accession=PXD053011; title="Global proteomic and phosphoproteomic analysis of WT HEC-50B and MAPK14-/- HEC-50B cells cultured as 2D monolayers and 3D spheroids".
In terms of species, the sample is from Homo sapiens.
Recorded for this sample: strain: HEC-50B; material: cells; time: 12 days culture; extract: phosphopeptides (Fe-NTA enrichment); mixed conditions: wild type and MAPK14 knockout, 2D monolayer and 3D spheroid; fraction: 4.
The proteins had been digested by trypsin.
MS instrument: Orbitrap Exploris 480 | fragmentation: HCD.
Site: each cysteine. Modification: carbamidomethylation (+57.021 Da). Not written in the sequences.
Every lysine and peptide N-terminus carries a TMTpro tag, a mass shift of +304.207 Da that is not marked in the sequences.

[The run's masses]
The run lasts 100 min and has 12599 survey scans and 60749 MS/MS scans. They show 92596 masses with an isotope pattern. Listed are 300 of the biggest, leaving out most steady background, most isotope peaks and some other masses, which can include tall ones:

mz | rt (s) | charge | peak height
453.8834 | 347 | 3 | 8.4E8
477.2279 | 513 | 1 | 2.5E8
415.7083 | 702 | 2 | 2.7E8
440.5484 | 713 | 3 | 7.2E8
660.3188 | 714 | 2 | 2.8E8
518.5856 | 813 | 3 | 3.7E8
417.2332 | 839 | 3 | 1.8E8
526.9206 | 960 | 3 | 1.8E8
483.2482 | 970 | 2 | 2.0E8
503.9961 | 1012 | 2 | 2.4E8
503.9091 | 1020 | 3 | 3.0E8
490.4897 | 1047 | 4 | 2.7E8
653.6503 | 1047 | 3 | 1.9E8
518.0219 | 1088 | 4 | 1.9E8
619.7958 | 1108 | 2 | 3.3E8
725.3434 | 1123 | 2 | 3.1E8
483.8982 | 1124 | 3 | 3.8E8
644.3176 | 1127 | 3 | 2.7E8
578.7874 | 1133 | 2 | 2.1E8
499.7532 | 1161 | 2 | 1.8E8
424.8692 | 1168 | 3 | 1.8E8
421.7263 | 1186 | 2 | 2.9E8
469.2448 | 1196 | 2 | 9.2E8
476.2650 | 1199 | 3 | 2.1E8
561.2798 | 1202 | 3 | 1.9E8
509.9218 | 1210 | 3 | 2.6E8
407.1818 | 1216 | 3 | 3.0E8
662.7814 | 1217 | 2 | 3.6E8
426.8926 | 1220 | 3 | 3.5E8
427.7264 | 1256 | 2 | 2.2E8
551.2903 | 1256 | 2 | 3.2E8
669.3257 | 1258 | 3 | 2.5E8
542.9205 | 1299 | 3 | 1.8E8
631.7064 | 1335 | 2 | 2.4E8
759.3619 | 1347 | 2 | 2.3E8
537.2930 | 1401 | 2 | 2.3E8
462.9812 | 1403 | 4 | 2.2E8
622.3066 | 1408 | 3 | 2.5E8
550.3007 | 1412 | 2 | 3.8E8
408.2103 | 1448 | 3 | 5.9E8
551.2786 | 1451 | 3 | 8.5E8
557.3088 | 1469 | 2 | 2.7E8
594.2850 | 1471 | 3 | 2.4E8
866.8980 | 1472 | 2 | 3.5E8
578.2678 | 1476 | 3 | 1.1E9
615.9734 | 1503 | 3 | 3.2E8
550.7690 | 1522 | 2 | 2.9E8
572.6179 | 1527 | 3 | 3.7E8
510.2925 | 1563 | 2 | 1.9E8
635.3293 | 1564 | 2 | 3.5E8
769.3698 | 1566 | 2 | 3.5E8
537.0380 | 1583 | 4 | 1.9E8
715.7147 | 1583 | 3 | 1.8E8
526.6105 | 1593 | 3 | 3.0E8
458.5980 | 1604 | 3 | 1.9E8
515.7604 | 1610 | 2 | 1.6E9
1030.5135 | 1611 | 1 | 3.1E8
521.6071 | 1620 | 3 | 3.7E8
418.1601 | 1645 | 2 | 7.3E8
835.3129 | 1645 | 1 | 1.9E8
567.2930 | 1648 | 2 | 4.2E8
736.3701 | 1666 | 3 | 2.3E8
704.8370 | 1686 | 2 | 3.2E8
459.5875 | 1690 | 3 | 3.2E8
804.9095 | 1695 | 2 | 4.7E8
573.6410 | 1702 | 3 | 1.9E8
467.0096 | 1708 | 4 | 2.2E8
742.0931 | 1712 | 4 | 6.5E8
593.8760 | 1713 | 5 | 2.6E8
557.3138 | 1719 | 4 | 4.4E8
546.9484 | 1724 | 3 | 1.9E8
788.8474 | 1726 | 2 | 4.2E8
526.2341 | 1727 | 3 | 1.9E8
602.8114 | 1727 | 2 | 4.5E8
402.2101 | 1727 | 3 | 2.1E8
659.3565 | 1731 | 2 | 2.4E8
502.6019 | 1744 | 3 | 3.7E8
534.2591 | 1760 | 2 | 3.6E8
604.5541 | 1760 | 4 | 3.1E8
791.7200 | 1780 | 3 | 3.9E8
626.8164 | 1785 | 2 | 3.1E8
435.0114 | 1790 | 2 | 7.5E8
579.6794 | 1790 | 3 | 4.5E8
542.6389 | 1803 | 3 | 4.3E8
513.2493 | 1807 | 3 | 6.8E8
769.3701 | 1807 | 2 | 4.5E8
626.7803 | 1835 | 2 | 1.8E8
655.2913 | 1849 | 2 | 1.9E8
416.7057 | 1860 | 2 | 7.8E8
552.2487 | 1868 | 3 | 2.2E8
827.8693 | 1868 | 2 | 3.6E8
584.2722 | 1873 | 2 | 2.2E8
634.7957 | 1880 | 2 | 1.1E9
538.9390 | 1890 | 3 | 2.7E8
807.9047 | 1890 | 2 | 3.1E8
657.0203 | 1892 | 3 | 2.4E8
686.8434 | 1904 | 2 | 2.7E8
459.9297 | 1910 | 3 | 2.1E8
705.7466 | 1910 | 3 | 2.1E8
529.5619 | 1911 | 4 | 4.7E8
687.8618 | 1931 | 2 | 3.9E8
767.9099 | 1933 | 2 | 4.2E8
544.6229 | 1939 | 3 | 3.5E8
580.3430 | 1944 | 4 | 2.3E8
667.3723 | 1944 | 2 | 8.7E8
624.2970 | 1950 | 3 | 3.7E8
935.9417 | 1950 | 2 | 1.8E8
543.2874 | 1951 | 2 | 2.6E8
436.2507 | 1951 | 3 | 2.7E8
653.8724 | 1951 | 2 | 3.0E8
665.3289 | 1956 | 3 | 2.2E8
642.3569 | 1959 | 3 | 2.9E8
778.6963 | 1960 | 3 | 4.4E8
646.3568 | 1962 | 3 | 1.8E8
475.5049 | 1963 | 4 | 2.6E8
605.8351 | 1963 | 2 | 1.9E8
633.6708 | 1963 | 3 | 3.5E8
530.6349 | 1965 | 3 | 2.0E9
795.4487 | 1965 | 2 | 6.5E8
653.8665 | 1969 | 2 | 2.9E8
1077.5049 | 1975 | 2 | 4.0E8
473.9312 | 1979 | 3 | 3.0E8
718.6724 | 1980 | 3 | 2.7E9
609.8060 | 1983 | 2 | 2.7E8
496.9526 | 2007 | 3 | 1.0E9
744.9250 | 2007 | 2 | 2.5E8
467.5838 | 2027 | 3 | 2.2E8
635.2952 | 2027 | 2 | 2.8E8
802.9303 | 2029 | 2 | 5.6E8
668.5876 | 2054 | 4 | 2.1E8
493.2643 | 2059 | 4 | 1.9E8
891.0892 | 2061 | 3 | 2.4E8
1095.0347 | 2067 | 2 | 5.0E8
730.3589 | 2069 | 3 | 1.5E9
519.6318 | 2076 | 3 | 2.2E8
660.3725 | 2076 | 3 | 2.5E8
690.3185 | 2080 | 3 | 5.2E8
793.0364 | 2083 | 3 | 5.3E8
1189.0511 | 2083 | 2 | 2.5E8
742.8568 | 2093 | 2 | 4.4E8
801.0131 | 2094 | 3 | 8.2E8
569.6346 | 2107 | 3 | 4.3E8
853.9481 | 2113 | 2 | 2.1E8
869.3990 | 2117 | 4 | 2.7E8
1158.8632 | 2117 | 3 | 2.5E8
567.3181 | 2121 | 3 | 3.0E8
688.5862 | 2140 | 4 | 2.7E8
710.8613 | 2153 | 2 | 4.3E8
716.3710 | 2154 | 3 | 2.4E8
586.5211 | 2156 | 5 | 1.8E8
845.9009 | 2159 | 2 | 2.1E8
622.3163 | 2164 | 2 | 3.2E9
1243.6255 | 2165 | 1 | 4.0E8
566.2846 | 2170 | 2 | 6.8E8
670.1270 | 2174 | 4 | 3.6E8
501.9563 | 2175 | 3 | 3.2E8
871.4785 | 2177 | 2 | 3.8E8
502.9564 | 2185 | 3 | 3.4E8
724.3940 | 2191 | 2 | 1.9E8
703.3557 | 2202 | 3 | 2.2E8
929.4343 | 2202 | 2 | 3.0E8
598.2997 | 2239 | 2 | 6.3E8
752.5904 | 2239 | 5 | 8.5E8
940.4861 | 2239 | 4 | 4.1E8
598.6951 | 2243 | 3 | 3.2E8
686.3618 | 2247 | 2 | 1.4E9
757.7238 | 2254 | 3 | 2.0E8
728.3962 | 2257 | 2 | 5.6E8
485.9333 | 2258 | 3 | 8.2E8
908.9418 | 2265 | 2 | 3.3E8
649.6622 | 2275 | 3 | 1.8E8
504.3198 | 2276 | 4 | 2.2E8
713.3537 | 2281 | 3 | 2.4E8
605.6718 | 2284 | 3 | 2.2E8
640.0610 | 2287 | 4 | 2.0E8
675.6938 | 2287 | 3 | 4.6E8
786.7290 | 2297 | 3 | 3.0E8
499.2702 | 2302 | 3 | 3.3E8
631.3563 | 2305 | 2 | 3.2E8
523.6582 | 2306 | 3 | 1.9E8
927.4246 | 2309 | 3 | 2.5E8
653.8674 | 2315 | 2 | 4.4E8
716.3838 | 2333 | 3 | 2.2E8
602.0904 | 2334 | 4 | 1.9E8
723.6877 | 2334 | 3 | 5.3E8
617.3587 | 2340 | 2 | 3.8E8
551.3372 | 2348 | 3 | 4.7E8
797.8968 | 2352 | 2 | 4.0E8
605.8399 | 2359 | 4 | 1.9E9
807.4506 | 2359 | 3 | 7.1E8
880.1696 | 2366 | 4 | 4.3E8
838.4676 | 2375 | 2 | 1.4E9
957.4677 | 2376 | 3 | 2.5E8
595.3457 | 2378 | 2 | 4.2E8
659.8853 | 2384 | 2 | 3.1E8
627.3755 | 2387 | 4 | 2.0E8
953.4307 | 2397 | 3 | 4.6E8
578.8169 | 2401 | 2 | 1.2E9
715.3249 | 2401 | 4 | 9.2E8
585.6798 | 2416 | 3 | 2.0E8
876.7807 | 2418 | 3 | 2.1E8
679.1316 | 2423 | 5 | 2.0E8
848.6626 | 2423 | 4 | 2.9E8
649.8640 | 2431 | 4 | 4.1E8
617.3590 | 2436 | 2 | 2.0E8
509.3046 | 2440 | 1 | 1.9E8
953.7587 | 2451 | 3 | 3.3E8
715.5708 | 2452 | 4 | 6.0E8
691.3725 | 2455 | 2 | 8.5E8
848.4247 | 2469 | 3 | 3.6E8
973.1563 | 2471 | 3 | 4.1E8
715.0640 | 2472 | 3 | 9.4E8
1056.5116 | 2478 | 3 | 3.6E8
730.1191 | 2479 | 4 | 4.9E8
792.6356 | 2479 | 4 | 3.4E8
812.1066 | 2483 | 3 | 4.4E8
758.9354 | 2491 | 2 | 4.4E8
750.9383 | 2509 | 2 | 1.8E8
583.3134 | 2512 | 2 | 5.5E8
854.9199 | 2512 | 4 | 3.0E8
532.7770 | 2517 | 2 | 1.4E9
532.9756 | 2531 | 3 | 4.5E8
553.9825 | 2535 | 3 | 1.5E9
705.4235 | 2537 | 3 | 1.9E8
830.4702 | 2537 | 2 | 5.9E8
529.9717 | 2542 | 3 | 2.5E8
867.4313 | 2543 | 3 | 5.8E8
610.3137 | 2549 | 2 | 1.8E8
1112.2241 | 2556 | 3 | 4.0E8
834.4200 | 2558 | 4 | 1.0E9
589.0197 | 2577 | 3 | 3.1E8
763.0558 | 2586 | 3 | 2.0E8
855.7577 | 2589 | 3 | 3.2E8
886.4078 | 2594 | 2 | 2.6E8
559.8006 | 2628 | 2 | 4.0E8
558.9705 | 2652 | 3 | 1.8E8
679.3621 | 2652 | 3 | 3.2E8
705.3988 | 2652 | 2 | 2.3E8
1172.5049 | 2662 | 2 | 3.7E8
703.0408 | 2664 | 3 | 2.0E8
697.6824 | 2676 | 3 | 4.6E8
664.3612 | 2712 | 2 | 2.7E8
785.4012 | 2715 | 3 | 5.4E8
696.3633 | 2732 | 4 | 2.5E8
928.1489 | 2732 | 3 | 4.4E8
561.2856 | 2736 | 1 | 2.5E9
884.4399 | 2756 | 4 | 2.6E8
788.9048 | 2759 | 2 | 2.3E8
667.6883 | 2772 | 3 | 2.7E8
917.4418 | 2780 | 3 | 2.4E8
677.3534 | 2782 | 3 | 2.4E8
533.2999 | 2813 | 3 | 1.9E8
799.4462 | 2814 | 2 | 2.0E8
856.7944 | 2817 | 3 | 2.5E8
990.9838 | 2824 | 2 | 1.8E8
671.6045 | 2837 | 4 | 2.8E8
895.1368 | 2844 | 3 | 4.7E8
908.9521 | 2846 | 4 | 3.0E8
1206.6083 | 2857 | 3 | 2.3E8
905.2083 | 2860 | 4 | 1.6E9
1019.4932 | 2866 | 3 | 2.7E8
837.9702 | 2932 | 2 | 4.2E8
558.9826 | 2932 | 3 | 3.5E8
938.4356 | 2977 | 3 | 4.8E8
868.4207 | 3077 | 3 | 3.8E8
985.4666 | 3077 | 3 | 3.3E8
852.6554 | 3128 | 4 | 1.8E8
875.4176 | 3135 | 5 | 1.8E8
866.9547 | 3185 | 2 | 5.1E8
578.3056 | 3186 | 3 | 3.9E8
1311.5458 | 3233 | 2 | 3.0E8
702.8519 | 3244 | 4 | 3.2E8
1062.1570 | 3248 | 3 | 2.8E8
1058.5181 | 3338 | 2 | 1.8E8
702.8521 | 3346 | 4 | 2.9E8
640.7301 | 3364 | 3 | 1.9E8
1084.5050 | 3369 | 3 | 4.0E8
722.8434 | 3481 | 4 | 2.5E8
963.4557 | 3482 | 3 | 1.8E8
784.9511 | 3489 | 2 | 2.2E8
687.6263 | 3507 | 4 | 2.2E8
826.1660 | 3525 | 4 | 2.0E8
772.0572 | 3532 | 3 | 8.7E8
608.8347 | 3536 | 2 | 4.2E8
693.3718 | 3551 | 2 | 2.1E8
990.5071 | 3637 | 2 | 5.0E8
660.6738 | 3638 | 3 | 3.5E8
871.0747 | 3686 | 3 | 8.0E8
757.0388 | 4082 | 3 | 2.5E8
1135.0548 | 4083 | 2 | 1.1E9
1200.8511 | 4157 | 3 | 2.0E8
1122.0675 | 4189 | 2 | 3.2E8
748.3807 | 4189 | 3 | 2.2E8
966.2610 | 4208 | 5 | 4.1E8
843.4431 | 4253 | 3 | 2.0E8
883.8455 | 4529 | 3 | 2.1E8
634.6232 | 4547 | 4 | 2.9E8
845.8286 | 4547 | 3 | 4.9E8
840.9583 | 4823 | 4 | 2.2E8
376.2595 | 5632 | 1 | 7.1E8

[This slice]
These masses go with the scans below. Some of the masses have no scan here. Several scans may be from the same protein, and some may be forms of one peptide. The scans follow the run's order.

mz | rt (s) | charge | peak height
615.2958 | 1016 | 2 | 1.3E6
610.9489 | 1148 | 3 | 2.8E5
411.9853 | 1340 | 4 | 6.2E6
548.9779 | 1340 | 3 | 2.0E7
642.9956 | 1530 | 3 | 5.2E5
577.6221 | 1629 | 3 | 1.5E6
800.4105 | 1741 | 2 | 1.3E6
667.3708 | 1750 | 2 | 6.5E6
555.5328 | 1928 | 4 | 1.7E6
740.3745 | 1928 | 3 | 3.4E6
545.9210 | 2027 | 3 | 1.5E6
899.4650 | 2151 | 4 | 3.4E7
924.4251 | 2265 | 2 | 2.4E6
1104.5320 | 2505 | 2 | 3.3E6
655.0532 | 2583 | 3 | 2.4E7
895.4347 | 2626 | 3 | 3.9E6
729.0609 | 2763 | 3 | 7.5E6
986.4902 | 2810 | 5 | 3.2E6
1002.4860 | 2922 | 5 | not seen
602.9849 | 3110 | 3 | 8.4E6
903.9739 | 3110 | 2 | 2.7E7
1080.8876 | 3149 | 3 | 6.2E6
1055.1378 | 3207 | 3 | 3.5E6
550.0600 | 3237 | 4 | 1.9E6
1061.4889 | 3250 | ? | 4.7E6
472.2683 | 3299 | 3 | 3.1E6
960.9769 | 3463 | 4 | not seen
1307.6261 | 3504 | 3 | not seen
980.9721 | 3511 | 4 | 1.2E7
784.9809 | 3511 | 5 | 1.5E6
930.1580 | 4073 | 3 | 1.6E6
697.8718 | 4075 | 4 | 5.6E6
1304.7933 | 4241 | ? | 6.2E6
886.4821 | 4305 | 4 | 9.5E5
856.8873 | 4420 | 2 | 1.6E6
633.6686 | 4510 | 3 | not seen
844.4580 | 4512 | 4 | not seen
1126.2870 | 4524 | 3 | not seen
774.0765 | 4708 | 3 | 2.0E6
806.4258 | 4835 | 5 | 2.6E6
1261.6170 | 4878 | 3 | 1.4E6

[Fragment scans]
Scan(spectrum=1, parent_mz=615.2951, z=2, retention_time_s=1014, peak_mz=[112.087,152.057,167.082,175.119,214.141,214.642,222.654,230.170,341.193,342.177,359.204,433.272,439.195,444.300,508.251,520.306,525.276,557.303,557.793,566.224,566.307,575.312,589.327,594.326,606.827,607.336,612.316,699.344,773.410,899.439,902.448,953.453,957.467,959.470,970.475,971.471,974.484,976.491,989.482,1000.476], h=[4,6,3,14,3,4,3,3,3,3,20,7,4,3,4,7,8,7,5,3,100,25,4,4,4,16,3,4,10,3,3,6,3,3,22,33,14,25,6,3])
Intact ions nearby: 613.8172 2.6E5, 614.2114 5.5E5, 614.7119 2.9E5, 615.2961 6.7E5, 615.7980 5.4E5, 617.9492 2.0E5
Peak labels: 175.119: y1, 359.204: y3, 433.272: b1, 520.306: b2, 607.336: b3, 341.193: y3-H2O, 342.177: y3-NH3, 525.276: y5-H3PO4, 612.316: y6-H3PO4, 699.344: y7-H3PO4, 589.327: b3-H2O, 773.410: b5-H3PO4, 566.307: p-H3PO4 2+, 112.087: imm R-NH3
Peptide matches:
* QSSPS[Phospho]PSR (98%)
Source protein: SH2 domain-containing adapter protein B (SHB, Q15464)

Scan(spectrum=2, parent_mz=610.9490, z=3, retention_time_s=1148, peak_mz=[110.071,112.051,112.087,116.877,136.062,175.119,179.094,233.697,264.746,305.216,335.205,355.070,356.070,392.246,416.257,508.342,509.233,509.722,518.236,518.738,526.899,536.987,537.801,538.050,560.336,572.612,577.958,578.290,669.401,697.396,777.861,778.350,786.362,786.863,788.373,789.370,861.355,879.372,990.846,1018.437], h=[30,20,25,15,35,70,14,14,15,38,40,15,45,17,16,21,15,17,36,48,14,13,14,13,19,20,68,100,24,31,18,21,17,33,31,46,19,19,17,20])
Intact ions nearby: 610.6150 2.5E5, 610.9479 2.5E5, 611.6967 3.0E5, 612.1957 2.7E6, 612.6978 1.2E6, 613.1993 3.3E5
Peak labels: nothing assigned
Peptide matches: unidentified

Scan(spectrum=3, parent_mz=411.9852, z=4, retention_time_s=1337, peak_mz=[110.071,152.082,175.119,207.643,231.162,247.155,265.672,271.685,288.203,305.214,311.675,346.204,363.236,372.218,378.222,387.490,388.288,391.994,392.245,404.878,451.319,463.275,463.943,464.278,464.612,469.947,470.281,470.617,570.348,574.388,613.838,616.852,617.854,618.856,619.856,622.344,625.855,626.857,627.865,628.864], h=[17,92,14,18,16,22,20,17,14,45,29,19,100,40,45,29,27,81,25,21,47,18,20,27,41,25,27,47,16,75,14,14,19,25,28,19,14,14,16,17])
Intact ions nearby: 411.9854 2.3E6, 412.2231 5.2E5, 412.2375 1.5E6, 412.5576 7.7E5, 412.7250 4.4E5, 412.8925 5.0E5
Peak labels: 451.319: y1, 231.162: b1 2+, 265.672: b2-H3PO4 2+, 387.490: p-H3PO4 4+, 305.214: cleaved tag
Peptide matches:
* RS[Phospho]QQGPRK (90%)
Source protein: Eukaryotic translation initiation factor 4 gamma 1 (EIF4G1, Q04637)

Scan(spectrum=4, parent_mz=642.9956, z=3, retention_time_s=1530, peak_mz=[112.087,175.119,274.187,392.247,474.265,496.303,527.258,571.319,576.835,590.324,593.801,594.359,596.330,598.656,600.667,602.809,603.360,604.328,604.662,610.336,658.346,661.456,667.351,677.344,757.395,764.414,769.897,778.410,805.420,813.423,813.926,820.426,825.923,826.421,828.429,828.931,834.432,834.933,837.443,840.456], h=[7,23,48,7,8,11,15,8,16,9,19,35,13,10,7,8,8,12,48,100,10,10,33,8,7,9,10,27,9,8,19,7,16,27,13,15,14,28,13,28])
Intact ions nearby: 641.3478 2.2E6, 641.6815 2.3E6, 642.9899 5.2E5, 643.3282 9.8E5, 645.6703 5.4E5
Peak labels: 175.119: y1, 274.187: y2, 474.265: y4, 571.319: y5, 840.456: y8, 576.835: y10 2+, 392.247: b1, 677.344: b4-H3PO4, 778.410: b12-H3PO4 2+, 610.336: p-H3PO4 3+, 112.087: imm R-NH3
Peptide matches:
* SS[Phospho]SERRPATPAEVR (60%)
* SSS[Phospho]ERRPATPAEVR (35%)
Positional isomers that this scan does not fully resolve.
Source protein: SH2 domain-containing adapter protein B (SHB, Q15464)

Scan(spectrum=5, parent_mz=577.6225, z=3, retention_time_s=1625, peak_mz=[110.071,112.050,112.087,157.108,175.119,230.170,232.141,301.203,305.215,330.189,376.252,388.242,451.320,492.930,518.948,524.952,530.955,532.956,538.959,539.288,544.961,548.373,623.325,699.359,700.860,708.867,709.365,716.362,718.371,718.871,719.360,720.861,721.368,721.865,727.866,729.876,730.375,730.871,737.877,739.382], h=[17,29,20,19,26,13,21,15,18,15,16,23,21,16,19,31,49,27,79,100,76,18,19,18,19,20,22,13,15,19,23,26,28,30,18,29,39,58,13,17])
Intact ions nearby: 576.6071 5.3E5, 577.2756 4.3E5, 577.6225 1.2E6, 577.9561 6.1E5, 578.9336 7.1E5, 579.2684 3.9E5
Peak labels: 175.119: y1, 232.141: y2, 388.242: y3, 330.189: y5 2+, 376.252: b1, 157.108: y1-H2O, 709.365: b4-H2O, 623.325: b9-H3PO4 2+, 544.961: p-H3PO4 3+, 112.087: imm R-NH3, 305.215: cleaved tag
Peptide matches:
* AAS[Phospho]LTEDRDRGR (65%)
* AASLT[Phospho]EDRDRGR (25%)
Positional isomers that this scan does not fully resolve.
Source protein: Eukaryotic translation initiation factor 4 gamma 1 (EIF4G1, Q04637)

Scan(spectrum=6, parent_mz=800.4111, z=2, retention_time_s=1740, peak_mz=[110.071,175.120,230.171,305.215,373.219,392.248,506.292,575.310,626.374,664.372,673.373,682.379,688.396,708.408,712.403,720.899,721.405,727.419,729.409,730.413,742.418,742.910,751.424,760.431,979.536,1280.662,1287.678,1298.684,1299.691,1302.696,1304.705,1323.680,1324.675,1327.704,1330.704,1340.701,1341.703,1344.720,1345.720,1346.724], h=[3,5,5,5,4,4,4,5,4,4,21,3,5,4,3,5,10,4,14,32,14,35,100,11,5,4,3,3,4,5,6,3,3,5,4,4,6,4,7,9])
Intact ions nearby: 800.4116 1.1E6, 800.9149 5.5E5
Peak labels: 175.120: y1, 373.219: y3, 626.374: y5, 727.419: y6, 392.248: b1, 506.292: b2, 1324.675: b9, 575.310: b3-H3PO4, 688.396: b4-H3PO4, 664.372: b10-H3PO4 2+, 751.424: p-H3PO4 2+, 305.215: cleaved tag
Peptide matches:
* SNS[Phospho]LSTPRPTR (80%)
* SNSLS[Phospho]TPRPTR (15%)
Positional isomers that this scan does not fully resolve.
Source protein: Centrosomal protein of 170 kDa protein B (CEP170B, Q9Y4F5)

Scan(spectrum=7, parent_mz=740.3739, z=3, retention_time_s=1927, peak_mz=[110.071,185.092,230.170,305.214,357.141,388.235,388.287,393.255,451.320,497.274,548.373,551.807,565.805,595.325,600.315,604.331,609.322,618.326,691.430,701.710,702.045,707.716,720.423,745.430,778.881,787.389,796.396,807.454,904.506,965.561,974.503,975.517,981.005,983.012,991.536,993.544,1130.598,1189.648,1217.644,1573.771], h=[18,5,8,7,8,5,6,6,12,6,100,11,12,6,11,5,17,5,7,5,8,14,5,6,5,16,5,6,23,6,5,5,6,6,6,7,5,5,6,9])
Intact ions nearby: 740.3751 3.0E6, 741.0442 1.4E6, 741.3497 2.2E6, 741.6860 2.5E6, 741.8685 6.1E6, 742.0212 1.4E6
Peak labels: 451.320: y1, 548.373: y2, 720.423: y4, 807.454: y5, 904.506: y6, 991.536: y7, 974.503: y7-NH3, 745.430: b4-H3PO4, 993.544: b6-H3PO4, 497.274: b6-H3PO4 2+, 1130.598: b7-H3PO4, 565.805: b7-H3PO4 2+, 1217.644: b8-H3PO4, 609.322: b8-H3PO4 2+, 1573.771: b12-H3PO4, 787.389: b12-H3PO4 2+, 600.315: a2, 707.716: p-H3PO4 3+, 185.092: int. SP, 357.141: int. PSGD, 110.071: imm H, 305.214: cleaved tag
Peptide matches:
* RS[Phospho]QSFTHSPSGDPK (98%)
Source protein: Centrosomal protein of 170 kDa protein B (CEP170B, Q9Y4F5)

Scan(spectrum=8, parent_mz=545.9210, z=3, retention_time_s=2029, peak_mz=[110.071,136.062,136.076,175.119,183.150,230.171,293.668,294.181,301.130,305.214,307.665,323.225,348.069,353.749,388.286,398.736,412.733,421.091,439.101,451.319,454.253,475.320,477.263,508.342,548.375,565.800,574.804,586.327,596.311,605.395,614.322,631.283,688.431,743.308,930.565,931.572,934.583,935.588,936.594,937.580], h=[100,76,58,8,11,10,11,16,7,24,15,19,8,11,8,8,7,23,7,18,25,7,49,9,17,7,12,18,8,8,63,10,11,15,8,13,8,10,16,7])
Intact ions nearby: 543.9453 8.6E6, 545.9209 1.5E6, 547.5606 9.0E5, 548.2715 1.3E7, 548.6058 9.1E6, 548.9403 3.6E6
Peak labels: 631.283: y6, 477.263: b2, 614.322: b3, 307.665: b3 2+, 412.733: b5 2+, 596.311: b3-H2O, 454.253: b6-H3PO4 2+, 574.804: b9-H3PO4 2+, 586.327: a3, 301.130: int. HY, 110.071: imm H, 136.076: imm Y, 305.214: cleaved tag
Peptide matches:
* GDHPLT[Phospho]PGSHYA (90%)
Source protein: Calcium release-activated calcium channel protein 1 (ORAI1, Q96D31)

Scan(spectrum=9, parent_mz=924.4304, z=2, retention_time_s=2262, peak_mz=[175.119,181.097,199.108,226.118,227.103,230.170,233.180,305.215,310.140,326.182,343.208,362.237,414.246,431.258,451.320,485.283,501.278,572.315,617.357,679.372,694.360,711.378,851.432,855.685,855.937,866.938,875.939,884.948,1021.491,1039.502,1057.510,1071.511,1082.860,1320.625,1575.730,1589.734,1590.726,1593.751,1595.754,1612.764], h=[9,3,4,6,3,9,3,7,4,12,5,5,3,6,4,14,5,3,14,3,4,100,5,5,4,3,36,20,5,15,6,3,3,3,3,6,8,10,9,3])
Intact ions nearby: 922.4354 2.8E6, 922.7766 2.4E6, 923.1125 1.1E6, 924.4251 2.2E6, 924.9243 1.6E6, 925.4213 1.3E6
Peak labels: 175.119: y1, 343.208: y3, 414.246: y4, 485.283: y5, 711.378: y7, 1071.511: y11, 362.237: b1, 326.182: y3-NH3, 431.258: b2-H3PO4, 679.372: b4-H3PO4, 1039.502: b8-H3PO4, 199.108: int. PE-CO, 227.103: int. PE, 305.215: cleaved tag
Peptide matches:
* GS[Phospho]FTGTSDPEAAPAR (85%)
* GSFT[Phospho]GTSDPEAAPAR (15%)
Positional isomers that this scan does not fully resolve.
Source protein: Centrosomal protein of 170 kDa protein B (CEP170B, Q9Y4F5)

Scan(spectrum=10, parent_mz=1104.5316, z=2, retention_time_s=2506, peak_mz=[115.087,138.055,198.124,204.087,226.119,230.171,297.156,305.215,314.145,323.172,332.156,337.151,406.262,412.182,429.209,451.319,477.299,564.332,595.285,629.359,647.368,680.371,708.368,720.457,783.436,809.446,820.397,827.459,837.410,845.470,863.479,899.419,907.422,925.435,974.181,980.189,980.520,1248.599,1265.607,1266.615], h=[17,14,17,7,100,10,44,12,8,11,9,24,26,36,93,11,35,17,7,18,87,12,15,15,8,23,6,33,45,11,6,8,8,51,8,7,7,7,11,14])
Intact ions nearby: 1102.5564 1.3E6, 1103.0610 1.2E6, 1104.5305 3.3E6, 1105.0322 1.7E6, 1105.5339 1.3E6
Peak labels: 332.156: y3, 429.209: y4, 406.262: b1, 477.299: b2, 564.332: b3, 863.479: b6, 314.145: y3-H2O, 412.182: y4-NH3, 925.435: y10-H3PO4, 647.368: b4-H2O, 845.470: b6-H2O, 198.124: int. PQ-CO, 226.119: int. PQ, 297.156: int. PQA, 323.172: int. PPQ, 305.215: cleaved tag
Peptide matches:
* TASTPTPPQT[Phospho]GGGLEPQAN (35%)
* TASTPT[Phospho]PPQTGGGLEPQAN (30%)
* TAST[Phospho]PTPPQTGGGLEPQAN (25%)
Positional isomers that this scan does not fully resolve.
Source protein: Eukaryotic translation initiation factor 4 gamma 1 (EIF4G1, Q04637)

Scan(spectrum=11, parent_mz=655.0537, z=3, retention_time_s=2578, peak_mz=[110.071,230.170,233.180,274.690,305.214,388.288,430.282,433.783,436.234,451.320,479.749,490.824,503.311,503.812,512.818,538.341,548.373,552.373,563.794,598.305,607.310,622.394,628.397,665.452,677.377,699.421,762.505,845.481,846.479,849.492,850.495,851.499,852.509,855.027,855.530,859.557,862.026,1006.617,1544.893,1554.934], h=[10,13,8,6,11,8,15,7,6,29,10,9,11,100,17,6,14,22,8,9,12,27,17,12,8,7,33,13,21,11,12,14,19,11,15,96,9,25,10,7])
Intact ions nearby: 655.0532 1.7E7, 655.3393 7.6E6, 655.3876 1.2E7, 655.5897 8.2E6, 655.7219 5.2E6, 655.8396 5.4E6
Peak labels: 451.320: y1, 552.373: y2, 665.452: y3, 762.505: y4, 859.557: y5, 430.282: y5 2+, 433.783: b2 2+, 1006.617: b4-H3PO4, 503.812: b4-H3PO4 2+, 622.394: p-H3PO4 3+, 305.214: cleaved tag
Peptide matches:
* KEGT[Phospho]PPLTK (99%)
Source protein: Histone-lysine N-methyltransferase 2A (KMT2A, Q03164)

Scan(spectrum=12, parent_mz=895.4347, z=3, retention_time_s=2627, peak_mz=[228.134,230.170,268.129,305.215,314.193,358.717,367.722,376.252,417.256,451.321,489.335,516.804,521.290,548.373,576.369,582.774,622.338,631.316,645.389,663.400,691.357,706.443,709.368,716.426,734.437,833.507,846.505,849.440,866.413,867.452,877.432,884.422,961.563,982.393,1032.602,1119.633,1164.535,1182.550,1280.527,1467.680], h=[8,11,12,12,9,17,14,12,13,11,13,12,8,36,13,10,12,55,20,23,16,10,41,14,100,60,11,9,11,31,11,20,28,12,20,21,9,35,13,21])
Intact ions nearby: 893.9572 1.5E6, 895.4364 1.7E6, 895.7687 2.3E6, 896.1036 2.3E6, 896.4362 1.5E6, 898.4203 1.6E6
Peak labels: 631.316: y6, 982.393: y9, 1280.527: y13, 376.252: b1, 489.335: b2, 576.369: b3, 663.400: b4, 734.437: b5, 833.507: b6, 961.563: b7, 1032.602: b8, 1119.633: b9, 884.422: y9-H3PO4, 1182.550: y13-H3PO4, 1467.680: y16-H3PO4, 645.389: b4-H2O, 716.426: b5-H2O, 548.373: a3, 706.443: a5, 228.134: int. VQ, 305.215: cleaved tag
Peptide matches:
* ALSSAVQASPTSPGGSPSS[Phospho]PSSGQR (85%)
* ALSSAVQASPTSPGGSPS[Phospho]SPSSGQR (10%)
Positional isomers that this scan does not fully resolve.
Source protein: Histone-lysine N-methyltransferase 2A (KMT2A, Q03164)

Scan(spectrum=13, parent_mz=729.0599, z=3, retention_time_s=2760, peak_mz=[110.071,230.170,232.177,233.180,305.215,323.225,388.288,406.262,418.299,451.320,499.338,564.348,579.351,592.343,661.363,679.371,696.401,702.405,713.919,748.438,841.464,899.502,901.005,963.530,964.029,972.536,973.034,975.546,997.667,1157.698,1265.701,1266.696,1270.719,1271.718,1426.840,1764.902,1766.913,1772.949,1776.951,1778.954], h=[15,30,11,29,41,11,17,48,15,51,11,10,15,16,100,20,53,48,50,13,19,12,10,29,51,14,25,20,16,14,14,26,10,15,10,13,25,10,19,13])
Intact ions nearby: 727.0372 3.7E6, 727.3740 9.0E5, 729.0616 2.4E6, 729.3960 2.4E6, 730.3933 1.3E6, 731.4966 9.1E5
Peak labels: 451.320: y1, 997.667: y4, 499.338: y4 2+, 1157.698: y5, 579.351: y5 2+, 1426.840: y8, 713.919: y8 2+, 406.262: b1, 592.343: b2, 748.438: y9-H3PO4 2+, 841.464: y10-H3PO4 2+, 661.363: b3-H3PO4, 564.348: a2, 696.401: p-H3PO4 3+, 305.215: cleaved tag
Peptide matches:
* TWS[Phospho]PTACGGKK (99%)
Source protein: SH2 domain-containing adapter protein B (SHB, Q15464)

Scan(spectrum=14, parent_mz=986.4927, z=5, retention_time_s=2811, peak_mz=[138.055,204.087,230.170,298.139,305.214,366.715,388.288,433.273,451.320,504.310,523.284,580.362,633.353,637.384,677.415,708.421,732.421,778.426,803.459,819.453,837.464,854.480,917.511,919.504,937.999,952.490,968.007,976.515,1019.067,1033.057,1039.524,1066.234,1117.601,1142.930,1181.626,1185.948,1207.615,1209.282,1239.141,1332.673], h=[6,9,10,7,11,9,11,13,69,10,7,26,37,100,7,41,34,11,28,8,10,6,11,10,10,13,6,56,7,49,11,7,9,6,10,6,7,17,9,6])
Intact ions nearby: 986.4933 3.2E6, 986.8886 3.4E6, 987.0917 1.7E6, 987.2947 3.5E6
Peak labels: 451.320: y1, 580.362: y2, 637.384: y3, 708.421: y4, 837.464: y5, 952.490: y6, 1039.524: y7, 1207.615: y9, 433.273: b1, 504.310: b2, 633.353: b3, 732.421: b4, 803.459: b5, 854.480: b10 2+, 976.515: b12 2+, 1033.057: b13 2+, 1181.626: b16 2+, 819.453: y5-H2O, 968.007: b12-NH3 2+, 298.139: int. PAE, 778.426: int. TKED, 305.214: cleaved tag
Peptide matches:
* QAEVANQETKEDLPAENGETKTEES[Phospho]PASDEAGEK (80%)
* QAEVANQETKEDLPAENGETKT[Phospho]EESPASDEAGEK (10%)
* QAEVANQETKEDLPAENGET[Phospho]KTEESPASDEAGEK (10%)
Positional isomers that this scan does not fully resolve.
Source protein: Non-histone chromosomal protein HMG-14 (HMGN1, P05114)

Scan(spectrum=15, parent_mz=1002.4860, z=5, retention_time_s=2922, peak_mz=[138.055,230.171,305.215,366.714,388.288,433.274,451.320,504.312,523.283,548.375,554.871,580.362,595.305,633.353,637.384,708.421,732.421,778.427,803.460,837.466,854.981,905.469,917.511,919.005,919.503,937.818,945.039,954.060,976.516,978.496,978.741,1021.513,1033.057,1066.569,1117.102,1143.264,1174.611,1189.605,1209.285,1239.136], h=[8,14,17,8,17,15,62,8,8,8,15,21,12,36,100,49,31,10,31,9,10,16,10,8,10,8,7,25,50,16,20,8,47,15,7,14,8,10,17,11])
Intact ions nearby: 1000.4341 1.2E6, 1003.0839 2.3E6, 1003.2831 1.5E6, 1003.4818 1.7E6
Peak labels: 451.320: y1, 580.362: y2, 637.384: y3, 708.421: y4, 837.466: y5, 433.274: b1, 504.312: b2, 633.353: b3, 732.421: b4, 803.460: b5, 1174.611: b8, 919.005: b11 2+, 976.516: b12 2+, 1033.057: b13 2+, 1117.102: b15 2+, 1021.513: y7-H3PO4, 1189.605: y9-H3PO4, 595.305: y9-H3PO4 2+, 778.427: int. TKED, 305.215: cleaved tag, 919.503: b11 2+ 13C
Peptide matches:
* QAEVANQETKEDLPAENGETKTEES[Phospho]PAS[Phospho]DEAGEK (85%)
* QAEVANQETKEDLPAENGETKT[Phospho]EESPAS[Phospho]DEAGEK (5%)
* QAEVANQETKEDLPAENGET[Phospho]KTEESPAS[Phospho]DEAGEK (5%)
Positional isomers that this scan does not fully resolve.
Source protein: Non-histone chromosomal protein HMG-14 (HMGN1, P05114)

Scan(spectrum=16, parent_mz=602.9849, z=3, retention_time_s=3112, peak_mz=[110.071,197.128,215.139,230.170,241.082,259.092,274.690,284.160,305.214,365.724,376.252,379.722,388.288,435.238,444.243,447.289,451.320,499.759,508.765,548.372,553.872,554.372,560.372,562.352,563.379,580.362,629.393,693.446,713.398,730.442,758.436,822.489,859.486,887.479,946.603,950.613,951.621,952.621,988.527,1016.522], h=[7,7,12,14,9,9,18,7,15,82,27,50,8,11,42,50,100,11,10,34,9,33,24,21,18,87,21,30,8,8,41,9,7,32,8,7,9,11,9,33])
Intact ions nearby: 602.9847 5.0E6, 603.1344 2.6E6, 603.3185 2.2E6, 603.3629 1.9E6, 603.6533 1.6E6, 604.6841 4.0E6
Peak labels: 451.320: y1, 580.362: y2, 693.446: y3, 822.489: y4, 376.252: b1, 447.289: b2, 560.372: b3, 562.352: y2-H2O, 629.393: b4-H3PO4, 758.436: b5-H3PO4, 887.479: b6-H3PO4, 1016.522: b7-H3PO4, 241.082: int. EE-H2O, 259.092: int. EE, 305.214: cleaved tag
Peptide matches:
* AALS[Phospho]EEELEK (99%)
Source protein: Eukaryotic translation initiation factor 4 gamma 1 (EIF4G1, Q04637)

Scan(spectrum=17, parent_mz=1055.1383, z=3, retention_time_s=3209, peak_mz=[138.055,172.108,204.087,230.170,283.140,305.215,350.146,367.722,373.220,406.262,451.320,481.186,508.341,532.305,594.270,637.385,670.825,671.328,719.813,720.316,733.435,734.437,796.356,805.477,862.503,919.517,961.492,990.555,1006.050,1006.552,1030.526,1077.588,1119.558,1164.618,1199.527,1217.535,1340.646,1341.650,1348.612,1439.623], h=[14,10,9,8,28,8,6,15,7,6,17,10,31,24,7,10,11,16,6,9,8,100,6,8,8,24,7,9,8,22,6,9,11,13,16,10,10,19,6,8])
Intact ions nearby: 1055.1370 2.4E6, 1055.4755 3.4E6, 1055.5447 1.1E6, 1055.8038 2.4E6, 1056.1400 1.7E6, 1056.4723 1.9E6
Peak labels: 451.320: y1, 508.341: y2, 637.385: y3, 734.437: y4, 367.722: y4 2+, 805.477: y5, 862.503: y6, 919.517: y7, 990.555: y8, 1077.588: y9, 1164.618: y10, 406.262: b1, 1217.535: b10, 532.305: b3-H3PO4, 796.356: b5-H2O, 961.492: b8-H3PO4, 1119.558: b10-H3PO4, 1199.527: b10-H2O, 283.140: int. GGAP, 305.215: cleaved tag
Peptide matches:
* TGS[Phospho]PSSSASACS[Phospho]PGGMLSSAGGAPEGK (95%)
Source protein: Zinc finger protein 503 (ZNF503, Q96F45)

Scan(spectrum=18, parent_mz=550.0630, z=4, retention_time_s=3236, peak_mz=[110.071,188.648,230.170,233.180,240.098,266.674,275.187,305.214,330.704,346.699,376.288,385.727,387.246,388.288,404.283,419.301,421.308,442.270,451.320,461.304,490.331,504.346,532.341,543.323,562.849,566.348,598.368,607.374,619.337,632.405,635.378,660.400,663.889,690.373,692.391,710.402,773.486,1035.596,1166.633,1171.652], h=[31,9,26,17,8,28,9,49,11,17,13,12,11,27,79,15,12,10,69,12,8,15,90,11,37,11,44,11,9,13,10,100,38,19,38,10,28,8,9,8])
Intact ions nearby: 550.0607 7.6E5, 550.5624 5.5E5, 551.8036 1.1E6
Peak labels: 451.320: y1, 566.348: y2, 404.283: b1, 532.341: b2, 660.400: b3, 773.486: b4, 692.391: y4-H3PO4, 346.699: y4-H3PO4 2+, 562.849: y5-H3PO4 2+, 598.368: y6-H3PO4 2+, 663.889: y7-H3PO4 2+, 376.288: a1, 504.346: a2, 632.405: a3, 490.331: int. KG, 305.214: cleaved tag
Peptide matches:
* VQQLMAKGS[Phospho]DK (99%)
Source protein: Eukaryotic translation initiation factor 4 gamma 1 (EIF4G1, Q04637)

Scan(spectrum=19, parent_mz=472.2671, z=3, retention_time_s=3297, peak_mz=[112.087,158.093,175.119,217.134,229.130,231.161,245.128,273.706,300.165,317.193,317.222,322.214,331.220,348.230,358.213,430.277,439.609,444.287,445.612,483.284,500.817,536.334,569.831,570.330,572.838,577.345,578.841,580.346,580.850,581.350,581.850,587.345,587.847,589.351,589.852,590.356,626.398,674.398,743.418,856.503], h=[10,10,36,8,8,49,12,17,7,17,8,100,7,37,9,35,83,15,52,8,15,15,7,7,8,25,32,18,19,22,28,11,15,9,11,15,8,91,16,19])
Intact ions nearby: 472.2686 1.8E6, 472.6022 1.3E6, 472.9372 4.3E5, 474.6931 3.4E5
Peak labels: 175.119: y1, 317.193: y3, 430.277: y4, 577.345: y5, 674.398: y6, 231.161: b1 2+, 158.093: y1-NH3, 229.130: y2-NH3, 300.165: y3-NH3, 743.418: y7-H3PO4, 856.503: y8-H3PO4, 322.214: b3-H3PO4 2+, 500.817: b6-H3PO4 2+, 536.334: b7-H3PO4 2+, 439.609: p-H3PO4 3+, 217.134: int. PF-CO, 245.128: int. PF, 358.213: int. PFL, 112.087: imm R-NH3
Peptide matches:
* RLS[Phospho]PFLAAR (99%)
Source protein: TBC1 domain family member 24 (TBC1D24, Q9ULP9)

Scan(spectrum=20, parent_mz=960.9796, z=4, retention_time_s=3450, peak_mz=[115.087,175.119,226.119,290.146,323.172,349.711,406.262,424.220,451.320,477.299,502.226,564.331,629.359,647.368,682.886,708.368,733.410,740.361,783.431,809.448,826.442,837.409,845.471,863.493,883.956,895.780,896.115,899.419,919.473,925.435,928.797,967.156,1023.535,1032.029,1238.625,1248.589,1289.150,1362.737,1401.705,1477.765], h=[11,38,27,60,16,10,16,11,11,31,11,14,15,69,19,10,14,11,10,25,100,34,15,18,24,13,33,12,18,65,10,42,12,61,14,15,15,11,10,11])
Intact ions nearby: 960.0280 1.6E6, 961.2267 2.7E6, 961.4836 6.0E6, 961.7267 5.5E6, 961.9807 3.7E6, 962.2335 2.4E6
Peak labels: 175.119: y1, 290.146: y2, 502.226: y4, 682.886: y12 2+, 733.410: y13 2+, 826.442: y15 2+, 406.262: b1, 477.299: b2, 564.331: b3, 647.368: b4-H3PO4, 845.471: b6-H3PO4, 925.435: b6-H2O, 1248.589: b9-NH3, 226.119: int. PQ, 323.172: int. PPQ, 424.220: int. TPPQ
Peptide matches:
* TAST[Phospho]PTPPQTGGGLEPQANGETPQVAVIVRPDDR (85%)
* another sequence or form (15%)
Source protein: Eukaryotic translation initiation factor 4 gamma 1 (EIF4G1, Q04637)

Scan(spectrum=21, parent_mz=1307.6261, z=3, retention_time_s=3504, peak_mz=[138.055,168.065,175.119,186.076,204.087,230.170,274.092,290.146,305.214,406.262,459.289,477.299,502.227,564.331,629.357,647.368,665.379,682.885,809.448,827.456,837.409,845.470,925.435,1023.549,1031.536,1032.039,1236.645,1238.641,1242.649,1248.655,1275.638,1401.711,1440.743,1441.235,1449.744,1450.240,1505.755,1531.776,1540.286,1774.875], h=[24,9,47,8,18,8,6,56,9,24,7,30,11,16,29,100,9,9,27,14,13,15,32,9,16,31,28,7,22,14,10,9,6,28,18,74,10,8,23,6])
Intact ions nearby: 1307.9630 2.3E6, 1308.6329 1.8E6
Peak labels: 175.119: y1, 290.146: y2, 502.227: y4, 682.885: y12 2+, 1031.536: y19 2+, 406.262: b1, 477.299: b2, 564.331: b3, 665.379: b4, 1023.549: y9-NH3, 1440.743: y28-H3PO4 2+, 459.289: b2-H2O, 647.368: b4-H2O, 845.470: b6-H3PO4, 925.435: b6-H2O, 305.214: cleaved tag, 1032.039: y19 2+ 13C
Peptide matches:
* TASTPT[Phospho]PPQT[Phospho]GGGLEPQANGETPQVAVIVRPDDR (45%)
* TAST[Phospho]PT[Phospho]PPQTGGGLEPQANGETPQVAVIVRPDDR (20%)
* TAST[Phospho]PTPPQT[Phospho]GGGLEPQANGETPQVAVIVRPDDR (10%)
* TASTPT[Phospho]PPQTGGGLEPQANGET[Phospho]PQVAVIVRPDDR (10%)
* another sequence or form (15%)
Positional isomers that this scan does not fully resolve.
Source protein: Eukaryotic translation initiation factor 4 gamma 1 (EIF4G1, Q04637)

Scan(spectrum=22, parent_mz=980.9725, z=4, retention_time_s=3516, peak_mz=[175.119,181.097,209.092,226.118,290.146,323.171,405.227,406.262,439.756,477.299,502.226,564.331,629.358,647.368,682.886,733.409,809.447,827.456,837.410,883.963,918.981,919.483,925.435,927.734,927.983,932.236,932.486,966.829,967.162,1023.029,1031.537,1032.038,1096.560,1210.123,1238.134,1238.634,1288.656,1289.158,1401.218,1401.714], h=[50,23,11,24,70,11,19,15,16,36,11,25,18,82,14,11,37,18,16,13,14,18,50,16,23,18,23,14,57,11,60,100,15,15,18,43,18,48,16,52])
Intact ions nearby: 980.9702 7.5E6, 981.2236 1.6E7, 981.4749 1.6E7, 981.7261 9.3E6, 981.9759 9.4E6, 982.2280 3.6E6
Compared with scan 20, the neutral mass is about 79.97 Da heavier. Shared peaks include scan 20's b1, b2, b3, y1, y2, y4, y12 2+ and y13 2+.
Peak labels: 175.119: y1, 290.146: y2, 502.226: y4, 682.886: y12 2+, 733.409: y13 2+, 918.981: y17 2+, 1031.537: y19 2+, 1238.134: y24 2+, 1288.656: y25 2+, 1401.218: y27 2+, 966.829: y28 3+, 406.262: b1, 477.299: b2, 564.331: b3, 1023.029: y19-NH3 2+, 647.368: b4-H3PO4, 925.435: b6-H3PO4, 226.118: int. PQ, 323.171: int. PPQ, 919.483: y17 2+ 13C, 1032.038: y19 2+ 13C, 1238.634: y24 2+ 13C, 1289.158: y25 2+ 13C, 1401.714: y27 2+ 13C
Peptide matches:
* TAST[Phospho]PT[Phospho]PPQTGGGLEPQANGETPQVAVIVRPDDR (90%)
Source protein: Eukaryotic translation initiation factor 4 gamma 1 (EIF4G1, Q04637)

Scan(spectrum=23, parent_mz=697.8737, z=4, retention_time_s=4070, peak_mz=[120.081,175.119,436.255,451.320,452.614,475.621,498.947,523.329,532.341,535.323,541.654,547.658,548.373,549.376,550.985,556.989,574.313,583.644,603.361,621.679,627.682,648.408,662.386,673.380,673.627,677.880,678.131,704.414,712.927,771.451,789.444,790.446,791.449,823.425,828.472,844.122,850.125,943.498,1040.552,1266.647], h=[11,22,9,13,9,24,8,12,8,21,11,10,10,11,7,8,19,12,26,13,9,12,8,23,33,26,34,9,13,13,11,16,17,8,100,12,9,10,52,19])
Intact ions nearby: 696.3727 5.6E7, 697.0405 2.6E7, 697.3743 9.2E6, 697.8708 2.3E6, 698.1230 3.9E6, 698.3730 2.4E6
Peak labels: 175.119: y1, 603.361: y5, 771.451: y7, 828.472: y8, 943.498: y9, 1040.552: y10, 1266.647: y12, 436.255: b1, 535.323: b2, 648.408: b3, 523.329: b6 2+, 452.614: b9 3+, 583.644: b12 3+, 823.425: y16-H3PO4 2+, 712.927: b10-H3PO4 2+, 673.380: p-H3PO4 4+, 120.081: imm F, 673.627: p-H3PO4 4+ 13C
Peptide matches:
* MVIQLRPGRS[Phospho]PEPDGPAPAFLR (99%)
Source protein: Centrosomal protein of 170 kDa protein B (CEP170B, Q9Y4F5)

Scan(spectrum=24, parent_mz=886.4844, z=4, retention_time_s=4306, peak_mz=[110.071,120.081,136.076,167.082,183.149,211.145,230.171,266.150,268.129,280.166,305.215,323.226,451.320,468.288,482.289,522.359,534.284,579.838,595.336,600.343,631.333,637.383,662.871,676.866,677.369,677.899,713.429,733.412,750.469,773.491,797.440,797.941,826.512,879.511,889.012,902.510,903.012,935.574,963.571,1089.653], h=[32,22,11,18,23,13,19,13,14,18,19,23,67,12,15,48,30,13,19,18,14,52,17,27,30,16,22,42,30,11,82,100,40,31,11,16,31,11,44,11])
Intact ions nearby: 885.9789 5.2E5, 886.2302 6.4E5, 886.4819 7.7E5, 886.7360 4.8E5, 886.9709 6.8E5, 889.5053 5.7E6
Peak labels: 451.320: y1, 522.359: y2, 637.383: y3, 750.469: y4, 879.511: y5, 1089.653: y7, 600.343: b3, 713.429: b4, 826.512: b5, 963.571: b6, 482.289: b6 2+, 595.336: b8 2+, 676.866: b9 2+, 733.412: b10 2+, 797.440: b11 2+, 902.510: b13 2+, 579.838: y8-H3PO4 2+, 677.899: y10-H3PO4 2+, 935.574: a6, 183.149: int. PL-CO, 211.145: int. PL, 110.071: imm H, 136.076: imm Y, 305.215: cleaved tag, 677.369: b9 2+ 13C, 797.941: b11 2+ 13C, 903.012: b13 2+ 13C
Peptide matches:
* TGHILHPEYLQPLPSTPVS[Phospho]PIELDAK via the M+2 peak (90%)
Source protein: Zinc finger protein 503 (ZNF503, Q96F45)

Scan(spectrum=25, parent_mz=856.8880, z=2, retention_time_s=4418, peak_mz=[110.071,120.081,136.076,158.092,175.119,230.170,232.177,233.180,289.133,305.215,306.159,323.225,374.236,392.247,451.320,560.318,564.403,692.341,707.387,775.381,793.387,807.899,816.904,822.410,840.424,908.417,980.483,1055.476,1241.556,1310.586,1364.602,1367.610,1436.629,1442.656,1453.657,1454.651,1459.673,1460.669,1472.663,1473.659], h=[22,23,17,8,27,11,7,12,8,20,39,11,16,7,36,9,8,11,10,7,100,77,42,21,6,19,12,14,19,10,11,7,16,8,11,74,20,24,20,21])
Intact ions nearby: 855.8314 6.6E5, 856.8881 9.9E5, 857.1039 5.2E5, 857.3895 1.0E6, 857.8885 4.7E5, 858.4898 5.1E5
Peak labels: 175.119: y1, 306.159: y2, 692.341: y6, 793.387: y7, 908.417: y8, 1055.476: y9, 1241.556: y10, 158.092: y1-NH3, 289.133: y2-NH3, 775.381: y7-H2O, 560.318: b2-H3PO4, 707.387: b3-H3PO4, 822.410: b4-H3PO4, 980.483: b6-H3PO4, 807.899: p-H3PO4 2+, 120.081: imm F, 305.215: cleaved tag
Peptide matches:
* S[Phospho]WFDTGLSEMR (99%)
Source protein: Alpha-crystallin B chain (CRYAB, P02511)

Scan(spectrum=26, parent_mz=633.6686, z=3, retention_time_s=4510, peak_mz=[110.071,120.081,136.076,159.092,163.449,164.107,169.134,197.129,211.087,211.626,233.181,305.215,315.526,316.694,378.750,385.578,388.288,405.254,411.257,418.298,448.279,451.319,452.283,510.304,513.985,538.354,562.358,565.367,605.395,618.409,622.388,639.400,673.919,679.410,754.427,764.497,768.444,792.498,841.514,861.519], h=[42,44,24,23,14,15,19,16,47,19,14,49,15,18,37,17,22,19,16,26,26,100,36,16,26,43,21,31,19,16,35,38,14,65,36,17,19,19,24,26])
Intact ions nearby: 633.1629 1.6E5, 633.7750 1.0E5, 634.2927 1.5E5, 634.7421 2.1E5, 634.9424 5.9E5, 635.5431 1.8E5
Peak labels: 451.319: y1, 538.354: y2, 639.400: y3, 754.427: y4, 452.283: b1, 565.367: b2, 622.388: b3, 679.410: b4, 792.498: b5, 861.519: b6-H3PO4, 764.497: a5, 120.081: imm F, 159.092: imm W, 305.215: cleaved tag
Peptide matches:
* FIGGLS[Phospho]WDTSK (99%)
Source protein: Heterogeneous nuclear ribonucleoprotein D-like (HNRNPDL, O14979)

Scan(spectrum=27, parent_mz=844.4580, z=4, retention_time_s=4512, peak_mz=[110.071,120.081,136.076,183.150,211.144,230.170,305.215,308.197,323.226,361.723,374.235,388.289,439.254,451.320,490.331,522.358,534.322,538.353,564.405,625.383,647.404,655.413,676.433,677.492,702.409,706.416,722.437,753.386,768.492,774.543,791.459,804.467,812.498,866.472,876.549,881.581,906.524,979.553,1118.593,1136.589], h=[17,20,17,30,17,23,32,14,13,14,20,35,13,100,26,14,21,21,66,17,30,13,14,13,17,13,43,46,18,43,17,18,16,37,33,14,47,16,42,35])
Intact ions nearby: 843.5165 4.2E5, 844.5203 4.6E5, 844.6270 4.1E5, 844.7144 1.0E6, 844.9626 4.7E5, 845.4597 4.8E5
Peak labels: 451.320: y1, 538.353: y2, 625.383: y3, 722.437: y4, 361.723: y4 2+, 906.524: y6, 1118.593: y8, 804.467: y10 2+, 753.386: b4, 866.472: b5, 979.553: b6, 791.459: y5-H2O, 655.413: b4-H3PO4, 768.492: b5-H3PO4, 881.581: b6-H3PO4, 183.150: int. PL-CO, 211.144: int. PL, 490.331: int. GK, 702.409: int. GKPD, 305.215: cleaved tag
Peptide matches:
* S[Phospho]PLALLAQTCSQIGKPDPSPSSK (90%)
Source protein: Zinc finger protein 503 (ZNF503, Q96F45)

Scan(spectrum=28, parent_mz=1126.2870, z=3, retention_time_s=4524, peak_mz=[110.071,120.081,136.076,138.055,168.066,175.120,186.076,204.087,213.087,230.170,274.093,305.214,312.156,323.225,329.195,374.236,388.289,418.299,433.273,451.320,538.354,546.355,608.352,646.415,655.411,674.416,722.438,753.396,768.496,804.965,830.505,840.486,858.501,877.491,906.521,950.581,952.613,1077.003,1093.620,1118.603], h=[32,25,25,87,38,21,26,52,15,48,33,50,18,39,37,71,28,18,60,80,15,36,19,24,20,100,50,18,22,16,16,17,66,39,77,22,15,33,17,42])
Peak labels: 451.320: y1, 538.354: y2, 722.438: y4, 906.521: y6, 1118.603: y8, 753.396: b4, 608.352: y3-NH3, 655.411: b4-H3PO4, 768.496: b5-H3PO4, 952.613: b7-H3PO4, 305.214: cleaved tag
Peptide matches:
* S[Phospho]PLALLAQTCSQIGKPDPSPSSK via the M+2 peak (90%)
Source protein: Zinc finger protein 503 (ZNF503, Q96F45)

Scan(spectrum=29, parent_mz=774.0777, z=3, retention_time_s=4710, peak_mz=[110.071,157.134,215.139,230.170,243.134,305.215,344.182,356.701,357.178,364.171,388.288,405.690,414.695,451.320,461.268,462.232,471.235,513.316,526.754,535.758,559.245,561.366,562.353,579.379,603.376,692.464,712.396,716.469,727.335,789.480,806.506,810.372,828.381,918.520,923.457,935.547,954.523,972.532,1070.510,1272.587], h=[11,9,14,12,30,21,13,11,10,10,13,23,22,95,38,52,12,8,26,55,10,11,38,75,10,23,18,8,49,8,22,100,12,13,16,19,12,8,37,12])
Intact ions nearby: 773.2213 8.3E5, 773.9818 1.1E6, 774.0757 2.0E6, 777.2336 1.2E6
Peak labels: 451.320: y1, 579.379: y2, 692.464: y3, 806.506: y4, 935.547: y5, 559.245: b2, 727.335: b4, 828.381: b5, 1070.510: b7, 1272.587: b9, 561.366: y2-H2O, 562.353: y2-NH3, 789.480: y4-NH3, 918.520: y5-NH3, 461.268: b2-H3PO4, 810.372: b5-H2O, 923.457: b6-H2O, 972.532: b7-H3PO4, 215.139: int. TL, 243.134: int. LE, 344.182: int. TLE, 357.178: int. IEN, 305.215: cleaved tag
Peptide matches:
* SS[Phospho]PATLEMAIENLQK (85%)
* S[Phospho]SPATLEMAIENLQK (15%)
Positional isomers that this scan does not fully resolve.
Source protein: DNA-binding protein RFX2 (RFX2, P48378)

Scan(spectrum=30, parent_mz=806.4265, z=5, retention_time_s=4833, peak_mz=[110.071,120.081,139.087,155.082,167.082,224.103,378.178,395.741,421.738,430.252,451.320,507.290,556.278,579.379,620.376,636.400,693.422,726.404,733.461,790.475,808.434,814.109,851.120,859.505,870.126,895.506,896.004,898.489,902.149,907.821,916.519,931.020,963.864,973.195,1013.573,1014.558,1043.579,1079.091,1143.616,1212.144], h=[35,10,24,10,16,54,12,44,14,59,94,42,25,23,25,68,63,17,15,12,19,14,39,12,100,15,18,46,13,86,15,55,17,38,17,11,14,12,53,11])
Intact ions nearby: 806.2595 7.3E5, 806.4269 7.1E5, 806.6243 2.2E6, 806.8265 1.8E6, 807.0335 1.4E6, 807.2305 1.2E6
Peak labels: 451.320: y1, 579.379: y2, 636.400: y3, 693.422: y4, 790.475: y5, 395.741: y5 2+, 556.278: y8 2+, 507.290: b2, 620.376: b3, 733.461: b4, 726.404: b10 2+, 895.506: b14 2+, 931.020: b15 2+, 1043.579: b17 2+, 1079.091: b18 2+, 1143.616: b19 2+, 1212.144: b20 2+, 808.434: b20 3+, 851.120: b21 3+, 870.126: b22 3+, 907.821: b23 3+, 973.195: b25 3+, 859.505: y6-H3PO4, 430.252: y6-H3PO4 2+, 916.519: y7-H3PO4, 1013.573: y8-H3PO4, 155.082: int. PG, 110.071: imm H, 120.081: imm F, 896.004: b14 2+ 13C
Peptide matches:
* MALLQEFASRPLGAAPQAEHQGLPVPGS[Phospho]PGGQK (99%)
Source protein: Centrosomal protein of 170 kDa protein B (CEP170B, Q9Y4F5)

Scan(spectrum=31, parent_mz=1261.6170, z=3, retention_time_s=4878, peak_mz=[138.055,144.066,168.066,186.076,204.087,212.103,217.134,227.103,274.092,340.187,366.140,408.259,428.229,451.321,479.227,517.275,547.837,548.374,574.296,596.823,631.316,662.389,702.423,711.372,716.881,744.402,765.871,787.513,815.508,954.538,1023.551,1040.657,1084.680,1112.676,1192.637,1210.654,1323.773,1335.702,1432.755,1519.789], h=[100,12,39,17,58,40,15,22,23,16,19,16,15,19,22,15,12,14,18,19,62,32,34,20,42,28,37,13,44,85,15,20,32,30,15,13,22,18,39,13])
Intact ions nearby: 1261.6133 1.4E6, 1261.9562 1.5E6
Peak labels: 517.275: y5, 574.296: y6, 631.316: y7, 744.402: y8, 954.538: y10, 765.871: y15 2+, 1210.654: b8, 711.372: b10 2+, 1023.551: y11-H3PO4, 1335.702: y14-H3PO4, 1432.755: y15-H3PO4, 716.881: y15-H3PO4 2+, 1519.789: y16-H3PO4, 702.423: b4-H3PO4, 815.508: b5-H3PO4, 408.259: b5-H3PO4 2+, 1112.676: b8-H3PO4, 1192.637: b8-H2O, 596.823: b8-H2O 2+, 1323.773: b10-H3PO4, 662.389: b10-H3PO4 2+, 212.103: int. PN, 227.103: int. PE, 340.187: int. PEL
Peptide matches:
* RATS[Phospho]LPSIPNPFPELCSPPSQS[Phospho]PILGGPSSAR via the M+1 peak (65%)
* RAT[Phospho]SLPSIPNPFPELCSPPSQS[Phospho]PILGGPSSAR via the M+1 peak (20%)
* another sequence or form (15%)
Positional isomers that this scan does not fully resolve.
Source protein: Growth factor receptor-bound protein 7 (GRB7, Q14451)

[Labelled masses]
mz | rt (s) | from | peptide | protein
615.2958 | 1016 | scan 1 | QSSPS[Phospho]PSR | SHB
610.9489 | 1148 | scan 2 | unlabelled | -
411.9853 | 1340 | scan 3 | RS[Phospho]QQGPRK | EIF4G1
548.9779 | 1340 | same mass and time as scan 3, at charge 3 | RS[Phospho]QQGPRK | EIF4G1
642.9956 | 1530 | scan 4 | SS[Phospho]SERRPATPAEVR (site uncertain) | SHB
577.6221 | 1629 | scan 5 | AAS[Phospho]LTEDRDRGR (site uncertain) | EIF4G1
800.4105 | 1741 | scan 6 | SNS[Phospho]LSTPRPTR (site uncertain) | CEP170B
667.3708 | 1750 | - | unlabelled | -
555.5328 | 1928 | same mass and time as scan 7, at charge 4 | RS[Phospho]QSFTHSPSGDPK | CEP170B
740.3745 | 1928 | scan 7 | RS[Phospho]QSFTHSPSGDPK | CEP170B
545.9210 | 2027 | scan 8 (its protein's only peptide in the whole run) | GDHPLT[Phospho]PGSHYA | ORAI1 (rests on one peptide)
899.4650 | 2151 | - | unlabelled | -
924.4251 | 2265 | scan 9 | GS[Phospho]FTGTSDPEAAPAR (site uncertain) | CEP170B
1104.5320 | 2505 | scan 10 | TASTPTPPQT[Phospho]GGGLEPQAN (site uncertain) | EIF4G1
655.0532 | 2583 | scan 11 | KEGT[Phospho]PPLTK | KMT2A
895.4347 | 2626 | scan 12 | ALSSAVQASPTSPGGSPSS[Phospho]PSSGQR (site uncertain) | KMT2A
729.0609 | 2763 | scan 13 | TWS[Phospho]PTACGGKK | SHB
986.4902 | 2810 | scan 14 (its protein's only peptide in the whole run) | QAEVANQETKEDLPAENGETKTEES[Phospho]PASDEAGEK (site uncertain) | HMGN1 (rests on one peptide)
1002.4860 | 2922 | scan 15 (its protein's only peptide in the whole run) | QAEVANQETKEDLPAENGETKTEES[Phospho]PAS[Phospho]DEAGEK (site uncertain) | HMGN1 (rests on one peptide)
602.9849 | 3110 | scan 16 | AALS[Phospho]EEELEK | EIF4G1
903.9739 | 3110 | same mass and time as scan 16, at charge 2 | AALS[Phospho]EEELEK | EIF4G1
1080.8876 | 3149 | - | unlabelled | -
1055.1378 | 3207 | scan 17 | TGS[Phospho]PSSSASACS[Phospho]PGGMLSSAGGAPEGK | ZNF503
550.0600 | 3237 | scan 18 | VQQLMAKGS[Phospho]DK | EIF4G1
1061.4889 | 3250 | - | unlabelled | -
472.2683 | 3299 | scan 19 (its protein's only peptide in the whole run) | RLS[Phospho]PFLAAR | TBC1D24 (rests on one peptide)
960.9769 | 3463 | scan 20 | TAST[Phospho]PTPPQTGGGLEPQANGETPQVAVIVRPDDR | EIF4G1
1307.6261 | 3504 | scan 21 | TASTPT[Phospho]PPQT[Phospho]GGGLEPQANGETPQVAVIVRPDDR (site uncertain) | EIF4G1
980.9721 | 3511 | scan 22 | TAST[Phospho]PT[Phospho]PPQTGGGLEPQANGETPQVAVIVRPDDR | EIF4G1
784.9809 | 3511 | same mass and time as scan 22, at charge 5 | TAST[Phospho]PT[Phospho]PPQTGGGLEPQANGETPQVAVIVRPDDR | EIF4G1
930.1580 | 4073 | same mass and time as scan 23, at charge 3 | MVIQLRPGRS[Phospho]PEPDGPAPAFLR | CEP170B
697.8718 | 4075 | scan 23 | MVIQLRPGRS[Phospho]PEPDGPAPAFLR | CEP170B
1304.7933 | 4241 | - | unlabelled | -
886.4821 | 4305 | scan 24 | TGHILHPEYLQPLPSTPVS[Phospho]PIELDAK via the M+2 peak | ZNF503
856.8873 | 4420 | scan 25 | S[Phospho]WFDTGLSEMR | CRYAB
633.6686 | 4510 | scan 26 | FIGGLS[Phospho]WDTSK | HNRNPDL
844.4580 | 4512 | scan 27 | S[Phospho]PLALLAQTCSQIGKPDPSPSSK | ZNF503
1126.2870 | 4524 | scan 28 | S[Phospho]PLALLAQTCSQIGKPDPSPSSK via the M+2 peak | ZNF503
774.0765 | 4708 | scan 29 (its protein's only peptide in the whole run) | SS[Phospho]PATLEMAIENLQK (site uncertain) | RFX2 (rests on one peptide)
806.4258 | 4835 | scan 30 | MALLQEFASRPLGAAPQAEHQGLPVPGS[Phospho]PGGQK | CEP170B
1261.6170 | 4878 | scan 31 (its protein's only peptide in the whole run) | RATS[Phospho]LPSIPNPFPELCSPPSQS[Phospho]PILGGPSSAR via the M+1 peak (site uncertain) | GRB7 (rests on one peptide)

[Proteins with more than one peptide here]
- Scans 1, 4 and 13: 3 peptides of SH2 domain-containing adapter protein B (SHB, Q15464). These scans cover residues 164-177, 209-219 and 361-368 of its 509 residues.
- Scans 3, 5, 10, 16, 18, 20, 21 and 22: 6 peptides of Eukaryotic translation initiation factor 4 gamma 1 (EIF4G1, Q04637). These scans cover residues 202-235, 703-710, 1020-1030, 1207-1218 and 1235-1244 of its 1599 residues.
- Scans 6, 7, 9, 23 and 30: 5 peptides of Centrosomal protein of 170 kDa protein B (CEP170B, Q9Y4F5). These scans cover residues 418-431, 628-660, 844-865, 1112-1122 and 1178-1192 of its 1589 residues.
- Scans 11 and 12: 2 peptides of Histone-lysine N-methyltransferase 2A (KMT2A, Q03164). These scans cover residues 334-342 and 3500-3524 of its 3969 residues.
- Scans 17, 24, 27 and 28: 3 peptides of Zinc finger protein 503 (ZNF503, Q96F45). These scans cover residues 84-109, 111-133 and 226-252 of its 646 residues.